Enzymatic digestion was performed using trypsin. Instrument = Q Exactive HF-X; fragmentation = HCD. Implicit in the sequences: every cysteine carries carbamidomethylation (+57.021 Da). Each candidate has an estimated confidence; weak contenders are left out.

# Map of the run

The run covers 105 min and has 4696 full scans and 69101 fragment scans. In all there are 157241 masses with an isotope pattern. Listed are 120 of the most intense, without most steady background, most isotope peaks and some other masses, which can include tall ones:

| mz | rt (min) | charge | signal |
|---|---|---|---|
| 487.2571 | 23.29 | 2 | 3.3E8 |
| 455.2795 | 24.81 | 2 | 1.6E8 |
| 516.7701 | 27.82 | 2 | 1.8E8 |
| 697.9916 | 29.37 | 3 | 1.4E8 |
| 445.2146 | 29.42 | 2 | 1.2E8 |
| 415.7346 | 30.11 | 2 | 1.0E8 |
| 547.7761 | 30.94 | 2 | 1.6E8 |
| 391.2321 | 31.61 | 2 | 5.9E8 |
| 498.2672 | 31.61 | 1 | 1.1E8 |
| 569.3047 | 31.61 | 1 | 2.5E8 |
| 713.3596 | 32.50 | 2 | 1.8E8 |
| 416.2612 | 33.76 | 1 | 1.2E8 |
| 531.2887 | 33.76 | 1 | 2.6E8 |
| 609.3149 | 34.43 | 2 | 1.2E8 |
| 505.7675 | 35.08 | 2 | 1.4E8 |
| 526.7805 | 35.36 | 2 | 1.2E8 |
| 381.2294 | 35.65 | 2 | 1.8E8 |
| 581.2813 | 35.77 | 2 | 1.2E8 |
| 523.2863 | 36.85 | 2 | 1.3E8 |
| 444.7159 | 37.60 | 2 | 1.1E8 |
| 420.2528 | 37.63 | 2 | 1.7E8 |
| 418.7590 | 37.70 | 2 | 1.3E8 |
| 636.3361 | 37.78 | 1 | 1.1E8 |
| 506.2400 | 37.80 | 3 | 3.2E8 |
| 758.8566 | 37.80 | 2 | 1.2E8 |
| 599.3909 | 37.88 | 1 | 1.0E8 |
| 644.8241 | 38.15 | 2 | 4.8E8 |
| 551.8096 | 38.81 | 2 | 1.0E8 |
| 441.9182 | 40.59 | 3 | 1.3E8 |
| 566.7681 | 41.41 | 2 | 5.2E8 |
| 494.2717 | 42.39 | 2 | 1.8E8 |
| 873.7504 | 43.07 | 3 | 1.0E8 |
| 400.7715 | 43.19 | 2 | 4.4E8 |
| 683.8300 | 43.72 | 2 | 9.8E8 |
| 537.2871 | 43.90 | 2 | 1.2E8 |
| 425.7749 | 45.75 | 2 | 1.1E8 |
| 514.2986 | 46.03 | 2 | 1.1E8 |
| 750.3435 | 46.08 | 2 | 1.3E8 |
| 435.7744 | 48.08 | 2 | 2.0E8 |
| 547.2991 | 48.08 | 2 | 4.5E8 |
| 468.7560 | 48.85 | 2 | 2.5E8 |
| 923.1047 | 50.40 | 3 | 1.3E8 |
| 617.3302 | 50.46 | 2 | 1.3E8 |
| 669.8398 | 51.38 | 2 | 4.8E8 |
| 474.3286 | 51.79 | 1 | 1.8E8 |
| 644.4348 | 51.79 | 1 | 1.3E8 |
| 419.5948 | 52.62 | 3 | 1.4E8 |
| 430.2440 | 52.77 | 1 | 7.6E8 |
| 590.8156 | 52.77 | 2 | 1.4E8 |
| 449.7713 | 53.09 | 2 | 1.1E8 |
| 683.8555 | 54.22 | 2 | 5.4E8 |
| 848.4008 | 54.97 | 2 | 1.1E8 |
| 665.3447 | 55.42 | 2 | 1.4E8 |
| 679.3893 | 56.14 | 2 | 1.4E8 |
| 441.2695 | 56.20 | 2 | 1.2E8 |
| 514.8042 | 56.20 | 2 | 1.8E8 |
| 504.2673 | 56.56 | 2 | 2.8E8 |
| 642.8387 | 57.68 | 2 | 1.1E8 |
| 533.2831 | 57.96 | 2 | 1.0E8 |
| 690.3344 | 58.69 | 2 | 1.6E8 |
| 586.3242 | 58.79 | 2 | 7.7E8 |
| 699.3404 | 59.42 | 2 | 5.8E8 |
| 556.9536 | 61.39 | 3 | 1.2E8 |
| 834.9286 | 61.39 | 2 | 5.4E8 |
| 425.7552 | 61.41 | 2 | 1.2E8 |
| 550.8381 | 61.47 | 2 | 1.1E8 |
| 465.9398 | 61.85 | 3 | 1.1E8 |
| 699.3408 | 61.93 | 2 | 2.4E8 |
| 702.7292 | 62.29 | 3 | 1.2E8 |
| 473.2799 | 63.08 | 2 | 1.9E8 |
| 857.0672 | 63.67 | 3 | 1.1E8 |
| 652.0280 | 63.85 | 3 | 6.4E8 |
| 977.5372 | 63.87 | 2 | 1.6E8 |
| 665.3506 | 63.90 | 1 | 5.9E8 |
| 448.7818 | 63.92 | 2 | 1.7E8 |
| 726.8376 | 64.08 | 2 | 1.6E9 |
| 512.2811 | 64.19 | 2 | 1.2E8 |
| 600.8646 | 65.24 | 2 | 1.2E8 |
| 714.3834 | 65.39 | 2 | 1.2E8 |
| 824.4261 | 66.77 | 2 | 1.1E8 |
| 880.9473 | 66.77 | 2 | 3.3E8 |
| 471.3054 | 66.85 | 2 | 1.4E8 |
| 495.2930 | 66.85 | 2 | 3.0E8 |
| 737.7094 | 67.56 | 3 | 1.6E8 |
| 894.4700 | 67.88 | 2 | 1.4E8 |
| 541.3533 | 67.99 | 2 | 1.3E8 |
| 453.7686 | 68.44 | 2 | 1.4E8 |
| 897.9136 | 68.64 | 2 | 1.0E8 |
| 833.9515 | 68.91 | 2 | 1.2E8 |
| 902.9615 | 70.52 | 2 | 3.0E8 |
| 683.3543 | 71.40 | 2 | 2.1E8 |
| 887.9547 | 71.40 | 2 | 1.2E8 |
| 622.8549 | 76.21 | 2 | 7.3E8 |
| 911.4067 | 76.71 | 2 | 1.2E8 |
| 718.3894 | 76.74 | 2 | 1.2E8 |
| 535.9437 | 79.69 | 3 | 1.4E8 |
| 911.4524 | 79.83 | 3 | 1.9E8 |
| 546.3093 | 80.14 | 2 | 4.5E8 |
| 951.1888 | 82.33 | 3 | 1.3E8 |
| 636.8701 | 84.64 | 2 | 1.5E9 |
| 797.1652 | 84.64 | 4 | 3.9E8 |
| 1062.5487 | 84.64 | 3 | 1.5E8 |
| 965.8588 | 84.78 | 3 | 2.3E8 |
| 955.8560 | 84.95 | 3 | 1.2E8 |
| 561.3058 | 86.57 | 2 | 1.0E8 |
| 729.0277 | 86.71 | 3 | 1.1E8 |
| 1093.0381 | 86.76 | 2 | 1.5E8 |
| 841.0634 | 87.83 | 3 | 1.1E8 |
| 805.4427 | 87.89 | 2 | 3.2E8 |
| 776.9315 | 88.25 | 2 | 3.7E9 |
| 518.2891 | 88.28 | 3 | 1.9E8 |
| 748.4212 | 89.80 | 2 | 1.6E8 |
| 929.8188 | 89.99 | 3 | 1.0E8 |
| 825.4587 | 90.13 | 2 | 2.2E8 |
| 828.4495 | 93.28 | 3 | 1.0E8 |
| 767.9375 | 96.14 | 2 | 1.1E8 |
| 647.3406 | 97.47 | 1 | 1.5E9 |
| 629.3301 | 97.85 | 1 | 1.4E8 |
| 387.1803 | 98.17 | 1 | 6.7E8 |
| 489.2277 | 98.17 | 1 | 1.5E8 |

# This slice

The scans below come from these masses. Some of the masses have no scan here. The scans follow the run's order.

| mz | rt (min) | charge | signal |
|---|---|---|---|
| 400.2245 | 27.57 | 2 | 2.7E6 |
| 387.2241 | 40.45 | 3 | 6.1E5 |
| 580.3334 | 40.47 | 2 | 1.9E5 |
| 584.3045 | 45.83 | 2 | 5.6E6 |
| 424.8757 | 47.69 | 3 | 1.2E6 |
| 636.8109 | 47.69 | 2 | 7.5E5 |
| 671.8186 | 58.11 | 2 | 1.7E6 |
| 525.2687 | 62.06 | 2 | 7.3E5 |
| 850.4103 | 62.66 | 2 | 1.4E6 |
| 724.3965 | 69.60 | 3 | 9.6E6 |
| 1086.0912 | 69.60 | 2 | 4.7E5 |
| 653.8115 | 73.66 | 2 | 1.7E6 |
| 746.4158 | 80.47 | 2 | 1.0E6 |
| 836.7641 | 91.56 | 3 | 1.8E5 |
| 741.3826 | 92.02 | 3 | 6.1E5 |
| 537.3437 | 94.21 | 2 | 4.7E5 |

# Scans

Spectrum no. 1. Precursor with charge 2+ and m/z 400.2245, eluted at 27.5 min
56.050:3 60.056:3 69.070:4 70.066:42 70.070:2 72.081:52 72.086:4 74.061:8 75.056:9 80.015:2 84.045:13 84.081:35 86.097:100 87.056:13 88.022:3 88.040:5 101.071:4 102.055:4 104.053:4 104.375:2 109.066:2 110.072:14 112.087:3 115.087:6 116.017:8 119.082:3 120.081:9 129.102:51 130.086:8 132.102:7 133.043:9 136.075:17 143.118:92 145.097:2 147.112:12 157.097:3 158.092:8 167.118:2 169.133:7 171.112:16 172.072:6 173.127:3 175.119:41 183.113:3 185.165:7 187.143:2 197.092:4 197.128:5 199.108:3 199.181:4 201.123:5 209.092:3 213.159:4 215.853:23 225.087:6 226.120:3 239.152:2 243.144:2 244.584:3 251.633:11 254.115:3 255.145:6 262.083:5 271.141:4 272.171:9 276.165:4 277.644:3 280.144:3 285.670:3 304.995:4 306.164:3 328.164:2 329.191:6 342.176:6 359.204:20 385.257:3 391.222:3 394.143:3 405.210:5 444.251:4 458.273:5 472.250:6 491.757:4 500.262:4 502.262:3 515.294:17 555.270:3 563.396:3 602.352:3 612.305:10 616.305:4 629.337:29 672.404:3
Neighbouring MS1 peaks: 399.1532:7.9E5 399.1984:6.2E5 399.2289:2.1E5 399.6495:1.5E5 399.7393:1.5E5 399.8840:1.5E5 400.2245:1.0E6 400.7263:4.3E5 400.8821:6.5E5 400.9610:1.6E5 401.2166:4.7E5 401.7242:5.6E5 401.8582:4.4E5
Possible identities:
1. GINGVSPR, probability 90%
Ions assigned: 70.066 immonium P, 72.081 immonium V, 86.097 immonium L/I, 87.056 immonium N, 112.087 immonium R-NH3, 129.102 internal-GV-CO, 143.118 a2, 157.097 internal-GV, 158.092 y1-NH3, 171.112 b2, 172.072 internal-NG, 175.119 y1, 255.145 y2-NH3, 271.141 internal-NGV, 272.171 y2, 306.164 y6-H2O^2, 342.176 b4, 359.204 y3, 391.222 precursor-H2O^2, 458.273 y4, 515.294 y5, 612.305 y6-NH3, 629.337 y6

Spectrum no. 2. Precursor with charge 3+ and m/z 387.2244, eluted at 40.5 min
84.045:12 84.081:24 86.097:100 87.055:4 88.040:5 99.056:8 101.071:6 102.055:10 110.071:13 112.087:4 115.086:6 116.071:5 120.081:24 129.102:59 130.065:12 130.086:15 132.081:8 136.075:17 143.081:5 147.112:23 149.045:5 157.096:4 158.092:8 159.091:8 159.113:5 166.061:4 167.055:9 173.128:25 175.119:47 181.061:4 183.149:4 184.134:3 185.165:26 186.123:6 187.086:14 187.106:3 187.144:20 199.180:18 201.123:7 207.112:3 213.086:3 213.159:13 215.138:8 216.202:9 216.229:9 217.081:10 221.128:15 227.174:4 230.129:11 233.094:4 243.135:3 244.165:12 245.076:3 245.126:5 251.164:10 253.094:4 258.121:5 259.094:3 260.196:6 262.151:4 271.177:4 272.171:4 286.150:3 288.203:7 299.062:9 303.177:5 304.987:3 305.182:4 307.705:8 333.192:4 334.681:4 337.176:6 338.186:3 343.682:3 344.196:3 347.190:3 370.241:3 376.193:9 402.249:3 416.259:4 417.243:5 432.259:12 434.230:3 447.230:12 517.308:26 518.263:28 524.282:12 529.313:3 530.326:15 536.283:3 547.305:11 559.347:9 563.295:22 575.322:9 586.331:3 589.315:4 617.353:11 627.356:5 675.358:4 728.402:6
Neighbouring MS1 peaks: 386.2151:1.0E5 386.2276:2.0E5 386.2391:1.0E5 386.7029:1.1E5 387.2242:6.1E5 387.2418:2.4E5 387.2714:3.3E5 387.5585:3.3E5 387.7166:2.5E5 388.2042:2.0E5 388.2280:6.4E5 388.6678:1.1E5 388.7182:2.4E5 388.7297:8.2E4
Possible identities:
1. VGKFPIAANSR, probability 99%
Ions assigned: 84.081 immonium K-NH3, 86.097 immonium L/I, 87.055 immonium N, 112.087 immonium R-NH3, 120.081 immonium F, 129.102 a2, 157.096 b2, 158.092 y1-NH3, 175.119 y1, 245.126 y2-NH3, 262.151 y2, 333.192 internal-GKF, 376.193 y3, 432.259 b4, 447.230 y4, 518.263 y5, 529.313 b5, 728.402 y7

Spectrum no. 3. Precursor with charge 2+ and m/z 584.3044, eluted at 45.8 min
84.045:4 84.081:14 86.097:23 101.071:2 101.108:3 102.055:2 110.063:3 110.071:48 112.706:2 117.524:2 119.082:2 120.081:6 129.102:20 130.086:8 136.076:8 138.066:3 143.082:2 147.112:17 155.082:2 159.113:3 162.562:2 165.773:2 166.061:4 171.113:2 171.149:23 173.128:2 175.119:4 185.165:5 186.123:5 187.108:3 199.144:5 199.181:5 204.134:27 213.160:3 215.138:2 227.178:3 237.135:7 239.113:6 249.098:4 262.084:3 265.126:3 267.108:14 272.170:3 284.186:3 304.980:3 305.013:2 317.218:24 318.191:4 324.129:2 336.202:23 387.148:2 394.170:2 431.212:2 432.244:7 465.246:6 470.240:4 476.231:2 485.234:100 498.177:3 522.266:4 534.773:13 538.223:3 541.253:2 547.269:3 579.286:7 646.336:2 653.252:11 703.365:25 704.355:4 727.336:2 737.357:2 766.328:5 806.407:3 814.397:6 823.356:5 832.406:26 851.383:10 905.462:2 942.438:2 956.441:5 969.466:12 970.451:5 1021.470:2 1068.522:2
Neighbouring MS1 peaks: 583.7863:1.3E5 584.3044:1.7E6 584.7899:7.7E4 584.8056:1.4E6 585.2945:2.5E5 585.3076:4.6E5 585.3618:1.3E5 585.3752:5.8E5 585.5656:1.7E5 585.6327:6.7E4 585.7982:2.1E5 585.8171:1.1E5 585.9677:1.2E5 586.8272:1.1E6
Possible identities:
1. VVHEGVDDLGK, probability 99%
Ions assigned: 84.045 immonium E-H2O, 84.081 immonium K-NH3, 86.097 immonium L/I, 101.108 immonium K, 102.055 immonium E, 110.071 immonium H, 129.102 y1-H2O, 130.086 y1-NH3, 147.112 y1, 171.113 internal-LG, 171.149 a2, 186.123 y2-H2O, 187.108 y2-NH3, 199.144 b2, 204.134 y2, 237.135 internal-VH, 239.113 internal-HE-CO, 249.098 internal-HE-H2O, 267.108 internal-HE, 317.218 y3, 318.191 b3-H2O, 324.129 internal-HEG, 336.202 b3, 387.148 internal-GVDD, 432.244 y4, 465.246 b4, 476.231 y9-H2O^2, 485.234 y9^2, 522.266 b5, 534.773 y10^2, 547.269 y5, 646.336 y6, 703.365 y7, 814.397 y8-H2O, 832.406 y8, 851.383 b8, 969.466 y9, 1068.522 y10

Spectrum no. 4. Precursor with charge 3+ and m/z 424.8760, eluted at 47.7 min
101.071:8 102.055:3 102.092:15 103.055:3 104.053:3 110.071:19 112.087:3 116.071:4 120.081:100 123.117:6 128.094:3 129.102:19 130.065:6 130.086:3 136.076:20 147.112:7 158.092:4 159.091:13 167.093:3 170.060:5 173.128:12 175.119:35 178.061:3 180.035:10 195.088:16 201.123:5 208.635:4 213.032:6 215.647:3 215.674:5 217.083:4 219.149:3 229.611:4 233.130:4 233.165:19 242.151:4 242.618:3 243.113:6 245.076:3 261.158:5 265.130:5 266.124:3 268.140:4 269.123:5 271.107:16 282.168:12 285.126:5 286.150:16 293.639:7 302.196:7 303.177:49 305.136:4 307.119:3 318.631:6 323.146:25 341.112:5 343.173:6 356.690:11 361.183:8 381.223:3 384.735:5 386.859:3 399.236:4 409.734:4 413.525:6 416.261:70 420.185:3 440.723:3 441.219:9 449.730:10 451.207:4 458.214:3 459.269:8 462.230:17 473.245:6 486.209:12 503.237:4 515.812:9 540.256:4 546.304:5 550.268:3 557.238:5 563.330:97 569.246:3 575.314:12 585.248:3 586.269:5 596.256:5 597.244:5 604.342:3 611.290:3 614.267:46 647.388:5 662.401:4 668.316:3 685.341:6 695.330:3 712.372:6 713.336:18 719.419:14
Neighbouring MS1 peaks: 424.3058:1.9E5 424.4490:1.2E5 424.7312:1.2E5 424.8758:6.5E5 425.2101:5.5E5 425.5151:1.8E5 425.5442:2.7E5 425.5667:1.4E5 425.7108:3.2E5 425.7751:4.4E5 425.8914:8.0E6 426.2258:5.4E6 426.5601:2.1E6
Possible identities:
1. NPYWHLTGER, probability 99%
Ions assigned: 102.055 immonium E, 110.071 immonium H, 112.087 immonium R-NH3, 136.076 immonium Y, 158.092 y1-NH3, 159.091 immonium W, 175.119 y1, 286.150 y2-H2O, 343.173 y3-H2O, 356.690 y6^2, 361.183 y3, 386.859 y9^3, 440.723 y7-H2O^2, 441.219 y7-NH3^2, 449.730 y7^2, 462.230 y4, 575.314 y5, 712.372 y6

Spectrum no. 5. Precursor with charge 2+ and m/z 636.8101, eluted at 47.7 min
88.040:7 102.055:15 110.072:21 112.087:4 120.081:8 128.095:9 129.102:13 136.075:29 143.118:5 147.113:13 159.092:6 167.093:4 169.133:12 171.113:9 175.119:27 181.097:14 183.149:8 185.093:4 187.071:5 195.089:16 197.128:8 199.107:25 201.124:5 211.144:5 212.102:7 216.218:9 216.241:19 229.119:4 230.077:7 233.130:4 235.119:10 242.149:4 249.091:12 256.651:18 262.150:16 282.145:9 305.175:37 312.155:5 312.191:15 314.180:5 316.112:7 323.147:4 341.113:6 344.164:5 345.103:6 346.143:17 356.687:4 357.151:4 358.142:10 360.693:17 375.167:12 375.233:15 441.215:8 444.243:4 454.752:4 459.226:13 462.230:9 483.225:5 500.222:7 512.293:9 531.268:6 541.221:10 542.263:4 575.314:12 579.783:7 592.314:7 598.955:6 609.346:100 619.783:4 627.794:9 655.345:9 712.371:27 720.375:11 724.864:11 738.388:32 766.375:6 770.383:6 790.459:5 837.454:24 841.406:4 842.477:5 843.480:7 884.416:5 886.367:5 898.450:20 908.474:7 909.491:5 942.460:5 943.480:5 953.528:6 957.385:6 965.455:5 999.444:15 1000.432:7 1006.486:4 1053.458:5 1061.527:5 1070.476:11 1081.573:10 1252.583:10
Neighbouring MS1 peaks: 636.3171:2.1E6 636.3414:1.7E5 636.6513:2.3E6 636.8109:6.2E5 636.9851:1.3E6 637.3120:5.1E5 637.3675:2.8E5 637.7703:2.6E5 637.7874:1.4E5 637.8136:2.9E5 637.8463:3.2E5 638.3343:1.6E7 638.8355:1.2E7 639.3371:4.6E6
Same neutral mass as scan 4, in a different charge state and at about the same time. Recurring here: that scan's y1, y4, y5, y6 and y6^2.
Possible identities:
1. NPYWHLTGER, probability 99%
Ions assigned: 102.055 immonium E, 110.072 immonium H, 112.087 immonium R-NH3, 136.075 immonium Y, 159.092 immonium W, 175.119 y1, 212.102 b2, 356.687 y6^2, 357.151 b3-H2O, 358.142 b3-NH3, 375.167 b3, 441.215 y7-NH3^2, 462.230 y4, 531.268 y8^2, 575.314 y5, 579.783 y9^2, 627.794 precursor-H2O^2, 712.371 y6, 898.450 y7, 1061.527 y8

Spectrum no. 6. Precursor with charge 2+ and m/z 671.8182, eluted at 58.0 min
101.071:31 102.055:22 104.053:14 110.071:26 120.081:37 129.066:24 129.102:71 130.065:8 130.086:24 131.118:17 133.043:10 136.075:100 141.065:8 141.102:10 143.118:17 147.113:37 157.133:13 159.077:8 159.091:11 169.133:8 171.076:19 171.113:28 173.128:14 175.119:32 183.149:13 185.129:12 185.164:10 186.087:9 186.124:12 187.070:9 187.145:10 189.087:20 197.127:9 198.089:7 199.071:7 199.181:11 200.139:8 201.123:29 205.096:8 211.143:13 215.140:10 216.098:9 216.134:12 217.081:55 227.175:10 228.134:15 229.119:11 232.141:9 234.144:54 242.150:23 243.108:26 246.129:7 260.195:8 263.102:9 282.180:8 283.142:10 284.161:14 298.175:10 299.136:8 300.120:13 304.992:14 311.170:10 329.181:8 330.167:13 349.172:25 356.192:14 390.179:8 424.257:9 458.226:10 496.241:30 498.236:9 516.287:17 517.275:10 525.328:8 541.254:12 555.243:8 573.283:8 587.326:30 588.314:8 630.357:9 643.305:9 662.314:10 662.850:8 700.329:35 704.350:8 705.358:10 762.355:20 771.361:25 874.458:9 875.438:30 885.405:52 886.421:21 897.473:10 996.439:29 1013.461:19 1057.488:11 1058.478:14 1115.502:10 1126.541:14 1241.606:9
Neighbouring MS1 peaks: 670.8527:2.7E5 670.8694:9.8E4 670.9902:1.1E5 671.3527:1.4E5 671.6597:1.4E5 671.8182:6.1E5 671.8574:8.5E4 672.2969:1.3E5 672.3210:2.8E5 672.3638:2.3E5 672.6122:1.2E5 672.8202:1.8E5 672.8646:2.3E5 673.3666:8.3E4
Possible identities:
1. TDLQNAGFFDSK, probability 99%
Ions assigned: 101.071 immonium Q, 120.081 immonium F, 129.102 y1-H2O, 130.086 y1-NH3, 147.113 y1, 189.087 a2, 199.071 b2-H2O, 216.134 y2-H2O, 217.081 b2, 234.144 y2, 243.108 internal-NAG, 330.167 b3, 349.172 y3, 356.192 internal-LQN, 390.179 internal-NAGF, 458.226 b4, 496.241 y4, 498.236 y9-H2O^2, 555.243 b5-NH3, 643.305 b6, 700.329 b7, 771.361 y7, 885.405 y8, 996.439 y9-NH3, 1013.461 y9, 1126.541 y10

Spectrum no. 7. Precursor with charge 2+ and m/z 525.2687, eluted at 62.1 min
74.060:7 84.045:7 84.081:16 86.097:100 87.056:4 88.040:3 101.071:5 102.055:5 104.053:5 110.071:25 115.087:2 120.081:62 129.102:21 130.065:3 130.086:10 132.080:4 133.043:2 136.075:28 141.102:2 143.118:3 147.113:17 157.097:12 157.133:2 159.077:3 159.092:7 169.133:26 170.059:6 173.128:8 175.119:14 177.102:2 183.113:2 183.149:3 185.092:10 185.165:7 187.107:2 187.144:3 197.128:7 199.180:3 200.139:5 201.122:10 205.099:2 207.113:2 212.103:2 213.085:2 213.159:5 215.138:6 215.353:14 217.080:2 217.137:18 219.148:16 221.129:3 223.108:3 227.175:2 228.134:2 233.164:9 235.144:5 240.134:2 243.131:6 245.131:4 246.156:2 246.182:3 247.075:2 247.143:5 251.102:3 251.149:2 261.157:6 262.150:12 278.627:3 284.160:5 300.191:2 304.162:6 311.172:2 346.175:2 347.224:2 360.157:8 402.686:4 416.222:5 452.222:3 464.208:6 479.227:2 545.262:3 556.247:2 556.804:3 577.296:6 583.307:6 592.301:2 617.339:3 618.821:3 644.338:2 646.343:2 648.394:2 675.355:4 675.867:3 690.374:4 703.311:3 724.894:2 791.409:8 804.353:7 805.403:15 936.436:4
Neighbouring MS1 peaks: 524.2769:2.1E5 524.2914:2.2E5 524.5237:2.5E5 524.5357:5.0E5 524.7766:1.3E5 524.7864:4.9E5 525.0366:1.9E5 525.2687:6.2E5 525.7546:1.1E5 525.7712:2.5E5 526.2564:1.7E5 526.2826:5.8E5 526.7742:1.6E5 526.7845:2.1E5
Possible identities:
1. LMDLLSDSR, probability 99%
Ions assigned: 86.097 immonium L/I, 88.040 immonium D, 104.053 immonium M, 175.119 y1, 217.137 a2, 245.131 b2, 262.150 y2, 360.157 b3, 464.208 y4, 577.296 y5, 690.374 y6, 805.403 y7, 936.436 y8

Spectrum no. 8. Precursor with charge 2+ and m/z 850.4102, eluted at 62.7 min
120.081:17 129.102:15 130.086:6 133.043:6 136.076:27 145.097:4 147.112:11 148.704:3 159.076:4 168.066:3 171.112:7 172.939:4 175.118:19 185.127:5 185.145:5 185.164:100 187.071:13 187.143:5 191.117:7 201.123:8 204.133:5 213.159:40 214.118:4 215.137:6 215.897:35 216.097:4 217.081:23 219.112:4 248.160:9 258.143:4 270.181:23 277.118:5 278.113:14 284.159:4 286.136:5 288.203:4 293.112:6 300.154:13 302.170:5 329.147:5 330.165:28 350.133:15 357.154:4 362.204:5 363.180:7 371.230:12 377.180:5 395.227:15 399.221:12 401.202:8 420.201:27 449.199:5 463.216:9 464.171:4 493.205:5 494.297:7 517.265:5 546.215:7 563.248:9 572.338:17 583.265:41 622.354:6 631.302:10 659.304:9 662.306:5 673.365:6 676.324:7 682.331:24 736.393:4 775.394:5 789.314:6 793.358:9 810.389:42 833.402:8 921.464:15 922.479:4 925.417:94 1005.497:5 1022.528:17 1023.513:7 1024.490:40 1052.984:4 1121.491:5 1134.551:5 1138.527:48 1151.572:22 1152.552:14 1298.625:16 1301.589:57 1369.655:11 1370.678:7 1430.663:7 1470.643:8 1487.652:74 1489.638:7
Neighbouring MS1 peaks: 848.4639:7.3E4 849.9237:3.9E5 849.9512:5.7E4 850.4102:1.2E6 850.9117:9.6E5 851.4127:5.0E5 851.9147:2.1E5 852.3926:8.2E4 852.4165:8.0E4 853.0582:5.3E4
Possible identities:
1. VIGQ[+0.9840]YNVDQVYGGMR, probability 99%
Ions assigned: 136.076 immonium Y, 159.076 internal-GQ[+0.9840]-CO, 171.112 internal-IG, 175.118 y1, 185.164 a2, 187.071 internal-GQ[+0.9840], 213.159 b2, 214.118 internal-NV, 270.181 b3, 278.113 internal-YN, 293.112 internal-Q[+0.9840]Y, 300.154 internal-IGQ[+0.9840], 329.147 internal-NVD, 350.133 internal-GQ[+0.9840]Y, 363.180 y3, 371.230 a4, 377.180 internal-YNV, 399.221 b4, 420.201 y4, 463.216 y8^2, 583.265 y5, 659.304 b6-NH3, 676.324 b6, 682.331 y6, 775.394 b7, 793.358 y7-NH3, 810.389 y7, 925.417 y8, 1024.490 y9, 1121.491 y10-NH3, 1138.527 y10, 1301.589 y11, 1487.652 y13

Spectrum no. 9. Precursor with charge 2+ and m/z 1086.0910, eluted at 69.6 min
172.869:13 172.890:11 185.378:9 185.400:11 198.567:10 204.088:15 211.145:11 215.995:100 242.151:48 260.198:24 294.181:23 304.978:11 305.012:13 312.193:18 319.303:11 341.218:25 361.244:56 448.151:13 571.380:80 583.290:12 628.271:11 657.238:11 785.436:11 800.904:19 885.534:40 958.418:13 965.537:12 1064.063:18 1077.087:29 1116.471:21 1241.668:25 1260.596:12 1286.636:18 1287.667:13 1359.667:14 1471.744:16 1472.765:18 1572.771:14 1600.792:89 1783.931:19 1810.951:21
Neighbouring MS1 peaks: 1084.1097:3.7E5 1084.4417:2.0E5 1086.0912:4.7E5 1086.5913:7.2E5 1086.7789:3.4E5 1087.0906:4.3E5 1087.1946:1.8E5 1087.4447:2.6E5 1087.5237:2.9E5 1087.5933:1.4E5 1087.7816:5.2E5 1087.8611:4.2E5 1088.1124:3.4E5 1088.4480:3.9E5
Possible identities:
1. IQVFLQRPGSDTEEPITLK, probability 90%
Ions assigned: 211.145 internal-PI, 242.151 b2, 260.198 y2, 294.181 internal-PIT-H2O, 312.193 internal-PIT, 341.218 b3, 361.244 y3, 571.380 y5, 800.904 b14^2, 885.534 b7, 1077.087 precursor-H2O^2, 1241.668 b11, 1286.636 y12, 1471.744 b13, 1600.792 b14, 1810.951 b16

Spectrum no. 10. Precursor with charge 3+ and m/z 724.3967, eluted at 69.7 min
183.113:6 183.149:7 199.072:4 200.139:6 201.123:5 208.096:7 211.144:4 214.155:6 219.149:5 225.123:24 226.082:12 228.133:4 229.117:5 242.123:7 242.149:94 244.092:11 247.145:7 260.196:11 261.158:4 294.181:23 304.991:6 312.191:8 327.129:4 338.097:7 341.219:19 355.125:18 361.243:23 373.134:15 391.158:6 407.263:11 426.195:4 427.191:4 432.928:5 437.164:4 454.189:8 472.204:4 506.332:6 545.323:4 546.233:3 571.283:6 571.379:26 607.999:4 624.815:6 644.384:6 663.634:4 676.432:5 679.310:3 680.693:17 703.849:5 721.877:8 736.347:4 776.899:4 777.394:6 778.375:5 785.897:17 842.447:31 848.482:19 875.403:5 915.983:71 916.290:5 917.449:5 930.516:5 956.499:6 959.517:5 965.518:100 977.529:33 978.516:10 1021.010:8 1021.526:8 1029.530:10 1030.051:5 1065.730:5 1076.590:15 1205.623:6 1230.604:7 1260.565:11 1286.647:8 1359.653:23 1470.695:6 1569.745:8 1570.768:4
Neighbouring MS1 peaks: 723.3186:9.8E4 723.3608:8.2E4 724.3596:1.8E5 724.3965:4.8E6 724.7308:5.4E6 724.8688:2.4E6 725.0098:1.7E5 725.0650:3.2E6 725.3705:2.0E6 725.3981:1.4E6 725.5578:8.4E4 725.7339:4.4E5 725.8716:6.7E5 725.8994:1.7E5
The same neutral mass as scan 9, at another charge and at about the same time. Recurring here: scan 9's b2, b3, y2, y3, y5 and y12.
Possible identities:
1. IQVFLQRPGSDTEEPITLK, probability 99%
Ions assigned: 183.149 internal-PI-CO, 200.139 internal-QV-CO, 211.144 internal-PI, 214.155 a2, 219.149 internal-VF-CO, 225.123 b2-NH3, 228.133 internal-QV, 242.149 b2, 247.145 internal-VF, 260.196 y2, 261.158 internal-FL, 294.181 internal-PIT-H2O, 312.191 internal-PIT, 341.219 b3, 361.243 y3, 571.379 y5, 721.877 y13^2, 776.899 y14-H2O^2, 777.394 y14-NH3^2, 785.897 y14^2, 842.447 y15^2, 915.983 y16^2, 930.516 y8, 956.499 b17^2, 965.518 y17^2, 1286.647 y12

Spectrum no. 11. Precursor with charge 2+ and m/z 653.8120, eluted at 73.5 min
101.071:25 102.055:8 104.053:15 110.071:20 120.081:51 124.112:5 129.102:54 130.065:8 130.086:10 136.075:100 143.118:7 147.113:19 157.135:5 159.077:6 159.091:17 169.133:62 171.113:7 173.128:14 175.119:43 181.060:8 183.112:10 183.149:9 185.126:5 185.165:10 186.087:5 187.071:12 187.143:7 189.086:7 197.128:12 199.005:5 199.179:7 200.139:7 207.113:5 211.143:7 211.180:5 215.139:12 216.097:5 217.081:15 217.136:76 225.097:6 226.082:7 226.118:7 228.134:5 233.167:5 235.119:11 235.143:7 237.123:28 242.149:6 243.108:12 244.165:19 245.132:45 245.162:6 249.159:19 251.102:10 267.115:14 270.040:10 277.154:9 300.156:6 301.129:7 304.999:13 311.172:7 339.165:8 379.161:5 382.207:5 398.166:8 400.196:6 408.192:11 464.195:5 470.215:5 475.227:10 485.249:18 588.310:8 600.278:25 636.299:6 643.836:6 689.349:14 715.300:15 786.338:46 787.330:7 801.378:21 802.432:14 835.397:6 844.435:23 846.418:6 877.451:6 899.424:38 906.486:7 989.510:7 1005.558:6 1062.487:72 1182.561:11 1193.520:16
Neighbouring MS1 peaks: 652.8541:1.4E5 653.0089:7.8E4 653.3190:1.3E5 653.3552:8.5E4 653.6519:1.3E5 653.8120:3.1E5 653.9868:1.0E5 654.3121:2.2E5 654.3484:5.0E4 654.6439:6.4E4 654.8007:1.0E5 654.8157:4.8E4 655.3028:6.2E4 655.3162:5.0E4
Possible identities:
1. IMYLADDYFR, probability 99%
Ions assigned: 104.053 immonium M, 120.081 immonium F, 136.075 immonium Y, 157.135 internal-LA-CO, 159.077 internal-AD-CO, 175.119 y1, 185.126 internal-LA, 187.071 internal-AD, 217.136 a2, 245.132 b2, 249.159 internal-YL-CO, 277.154 internal-YL, 300.156 internal-LAD, 408.192 b3, 485.249 y3, 600.278 y4, 715.300 y5, 786.338 y6, 899.424 y7, 1062.487 y8, 1193.520 y9

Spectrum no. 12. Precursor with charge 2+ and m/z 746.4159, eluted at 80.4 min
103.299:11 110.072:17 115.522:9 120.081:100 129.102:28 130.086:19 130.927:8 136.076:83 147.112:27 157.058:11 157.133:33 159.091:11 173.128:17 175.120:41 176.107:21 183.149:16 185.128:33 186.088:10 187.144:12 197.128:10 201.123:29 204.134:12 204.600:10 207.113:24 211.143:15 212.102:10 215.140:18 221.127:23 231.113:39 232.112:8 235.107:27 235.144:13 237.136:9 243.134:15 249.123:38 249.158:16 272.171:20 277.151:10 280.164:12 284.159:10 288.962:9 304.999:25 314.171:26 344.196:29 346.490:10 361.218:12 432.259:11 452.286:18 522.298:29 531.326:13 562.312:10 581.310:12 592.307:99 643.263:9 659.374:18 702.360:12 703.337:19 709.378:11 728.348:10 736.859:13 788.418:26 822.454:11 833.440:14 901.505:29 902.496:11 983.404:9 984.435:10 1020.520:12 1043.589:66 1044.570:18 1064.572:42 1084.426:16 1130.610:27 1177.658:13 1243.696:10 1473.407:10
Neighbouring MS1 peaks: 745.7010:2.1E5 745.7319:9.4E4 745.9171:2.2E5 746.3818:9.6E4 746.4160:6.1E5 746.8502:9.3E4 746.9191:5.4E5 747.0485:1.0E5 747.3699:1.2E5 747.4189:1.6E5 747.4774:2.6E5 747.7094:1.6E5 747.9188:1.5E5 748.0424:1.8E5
Possible identities:
1. FTLSPLLQPYQGK, probability 99%
Ions assigned: 120.081 immonium F, 129.102 y1-H2O, 130.086 y1-NH3, 136.076 immonium Y, 147.112 y1, 173.128 internal-LS-CO, 183.149 internal-PL-CO, 186.088 internal-QG, 187.144 internal-TL-CO, 197.128 internal-TL-H2O, 201.123 internal-LS, 204.134 y2, 211.143 internal-PL, 215.140 internal-TL, 221.127 a2, 231.113 b2-H2O, 249.123 b2, 344.196 b3-H2O, 452.286 internal-PLLQ, 522.298 y9^2, 592.307 y5, 659.374 b6, 703.337 y6-NH3, 1043.589 y9, 1130.610 y10, 1243.696 y11

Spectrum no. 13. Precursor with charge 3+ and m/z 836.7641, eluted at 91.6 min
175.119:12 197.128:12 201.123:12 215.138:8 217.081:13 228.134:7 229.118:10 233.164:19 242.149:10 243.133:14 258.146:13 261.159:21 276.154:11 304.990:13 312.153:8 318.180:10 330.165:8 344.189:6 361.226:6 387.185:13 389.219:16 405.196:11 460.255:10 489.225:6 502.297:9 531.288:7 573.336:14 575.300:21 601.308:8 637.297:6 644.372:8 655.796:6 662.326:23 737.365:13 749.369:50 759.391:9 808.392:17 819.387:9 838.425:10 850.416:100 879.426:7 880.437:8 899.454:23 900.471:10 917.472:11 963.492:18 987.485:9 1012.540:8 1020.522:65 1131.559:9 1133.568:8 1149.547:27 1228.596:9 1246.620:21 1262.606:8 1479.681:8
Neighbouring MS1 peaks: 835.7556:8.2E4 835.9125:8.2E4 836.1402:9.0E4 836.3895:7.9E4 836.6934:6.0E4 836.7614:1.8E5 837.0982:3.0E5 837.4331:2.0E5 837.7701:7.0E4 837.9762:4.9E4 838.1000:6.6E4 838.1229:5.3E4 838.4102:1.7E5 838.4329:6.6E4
Possible identities: unidentified

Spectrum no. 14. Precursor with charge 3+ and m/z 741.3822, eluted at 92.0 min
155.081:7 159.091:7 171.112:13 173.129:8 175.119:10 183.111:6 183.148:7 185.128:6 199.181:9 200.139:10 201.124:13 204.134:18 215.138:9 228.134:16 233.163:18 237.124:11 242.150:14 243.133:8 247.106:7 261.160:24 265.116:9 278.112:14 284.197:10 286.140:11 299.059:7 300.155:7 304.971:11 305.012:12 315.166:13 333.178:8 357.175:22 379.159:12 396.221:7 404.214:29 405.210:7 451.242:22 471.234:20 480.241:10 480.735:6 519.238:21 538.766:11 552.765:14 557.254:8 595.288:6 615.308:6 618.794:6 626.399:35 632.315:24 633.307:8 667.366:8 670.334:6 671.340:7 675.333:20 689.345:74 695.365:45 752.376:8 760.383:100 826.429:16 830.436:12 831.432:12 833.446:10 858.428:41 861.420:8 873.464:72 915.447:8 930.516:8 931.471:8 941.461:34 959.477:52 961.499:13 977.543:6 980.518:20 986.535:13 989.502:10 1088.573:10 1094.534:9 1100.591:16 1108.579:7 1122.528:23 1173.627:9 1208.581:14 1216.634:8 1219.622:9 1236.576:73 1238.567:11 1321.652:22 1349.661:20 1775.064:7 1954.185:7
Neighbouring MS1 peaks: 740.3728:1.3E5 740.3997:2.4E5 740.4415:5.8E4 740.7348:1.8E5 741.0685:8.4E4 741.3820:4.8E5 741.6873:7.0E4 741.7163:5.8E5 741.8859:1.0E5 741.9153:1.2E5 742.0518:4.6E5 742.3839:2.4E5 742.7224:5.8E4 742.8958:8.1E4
Possible identities: no reliable match

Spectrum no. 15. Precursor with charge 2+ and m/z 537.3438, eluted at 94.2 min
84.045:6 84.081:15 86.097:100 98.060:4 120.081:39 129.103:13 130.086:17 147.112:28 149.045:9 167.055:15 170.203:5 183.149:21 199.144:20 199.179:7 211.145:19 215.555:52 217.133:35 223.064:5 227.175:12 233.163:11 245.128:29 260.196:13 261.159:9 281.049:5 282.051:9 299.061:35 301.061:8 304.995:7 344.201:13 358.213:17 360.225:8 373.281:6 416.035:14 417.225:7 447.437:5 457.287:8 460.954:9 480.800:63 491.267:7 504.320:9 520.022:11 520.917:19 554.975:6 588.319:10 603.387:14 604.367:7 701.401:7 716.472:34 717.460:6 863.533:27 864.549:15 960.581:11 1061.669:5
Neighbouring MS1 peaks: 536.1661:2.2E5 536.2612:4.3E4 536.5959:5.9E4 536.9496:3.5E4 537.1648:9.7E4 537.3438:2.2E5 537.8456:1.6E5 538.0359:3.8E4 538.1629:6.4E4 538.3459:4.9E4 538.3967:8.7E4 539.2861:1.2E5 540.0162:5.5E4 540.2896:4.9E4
Possible identities:
1. LPFLVMIIK, probability 99%
Ions assigned: 84.081 immonium K-NH3, 86.097 immonium L/I, 120.081 immonium F, 129.103 y1-H2O, 130.086 y1-NH3, 147.112 y1, 183.149 a2, 199.179 internal-II-CO, 211.145 b2, 217.133 internal-PF-CO, 227.175 internal-II, 233.163 internal-FL-CO, 245.128 internal-PF, 260.196 y2, 261.159 internal-FL, 344.201 internal-LVM, 358.213 b3, 360.225 internal-FLV, 373.281 y3, 457.287 internal-LVMI, 480.800 y8^2, 491.267 internal-FLVM, 504.320 y4, 588.319 internal-PFLVM, 603.387 y5, 701.401 b6, 716.472 y6, 863.533 y7, 960.581 y8

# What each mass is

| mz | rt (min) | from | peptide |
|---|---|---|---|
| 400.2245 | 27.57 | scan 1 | GINGVSPR |
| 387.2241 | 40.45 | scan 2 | VGKFPIAANSR |
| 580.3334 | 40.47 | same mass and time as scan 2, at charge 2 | VGKFPIAANSR |
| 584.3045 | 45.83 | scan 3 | VVHEGVDDLGK |
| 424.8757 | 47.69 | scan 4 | NPYWHLTGER |
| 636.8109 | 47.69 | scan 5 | NPYWHLTGER |
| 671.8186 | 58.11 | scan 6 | TDLQNAGFFDSK |
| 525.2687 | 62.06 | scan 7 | LMDLLSDSR |
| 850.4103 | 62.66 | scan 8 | VIGQ[+0.9840]YNVDQVYGGMR |
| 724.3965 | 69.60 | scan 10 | IQVFLQRPGSDTEEPITLK |
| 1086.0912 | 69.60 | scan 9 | IQVFLQRPGSDTEEPITLK |
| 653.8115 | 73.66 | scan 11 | IMYLADDYFR |
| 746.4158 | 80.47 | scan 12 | FTLSPLLQPYQGK |
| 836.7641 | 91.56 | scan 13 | unassigned |
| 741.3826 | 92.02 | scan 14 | unassigned |
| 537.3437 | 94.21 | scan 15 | LPFLVMIIK |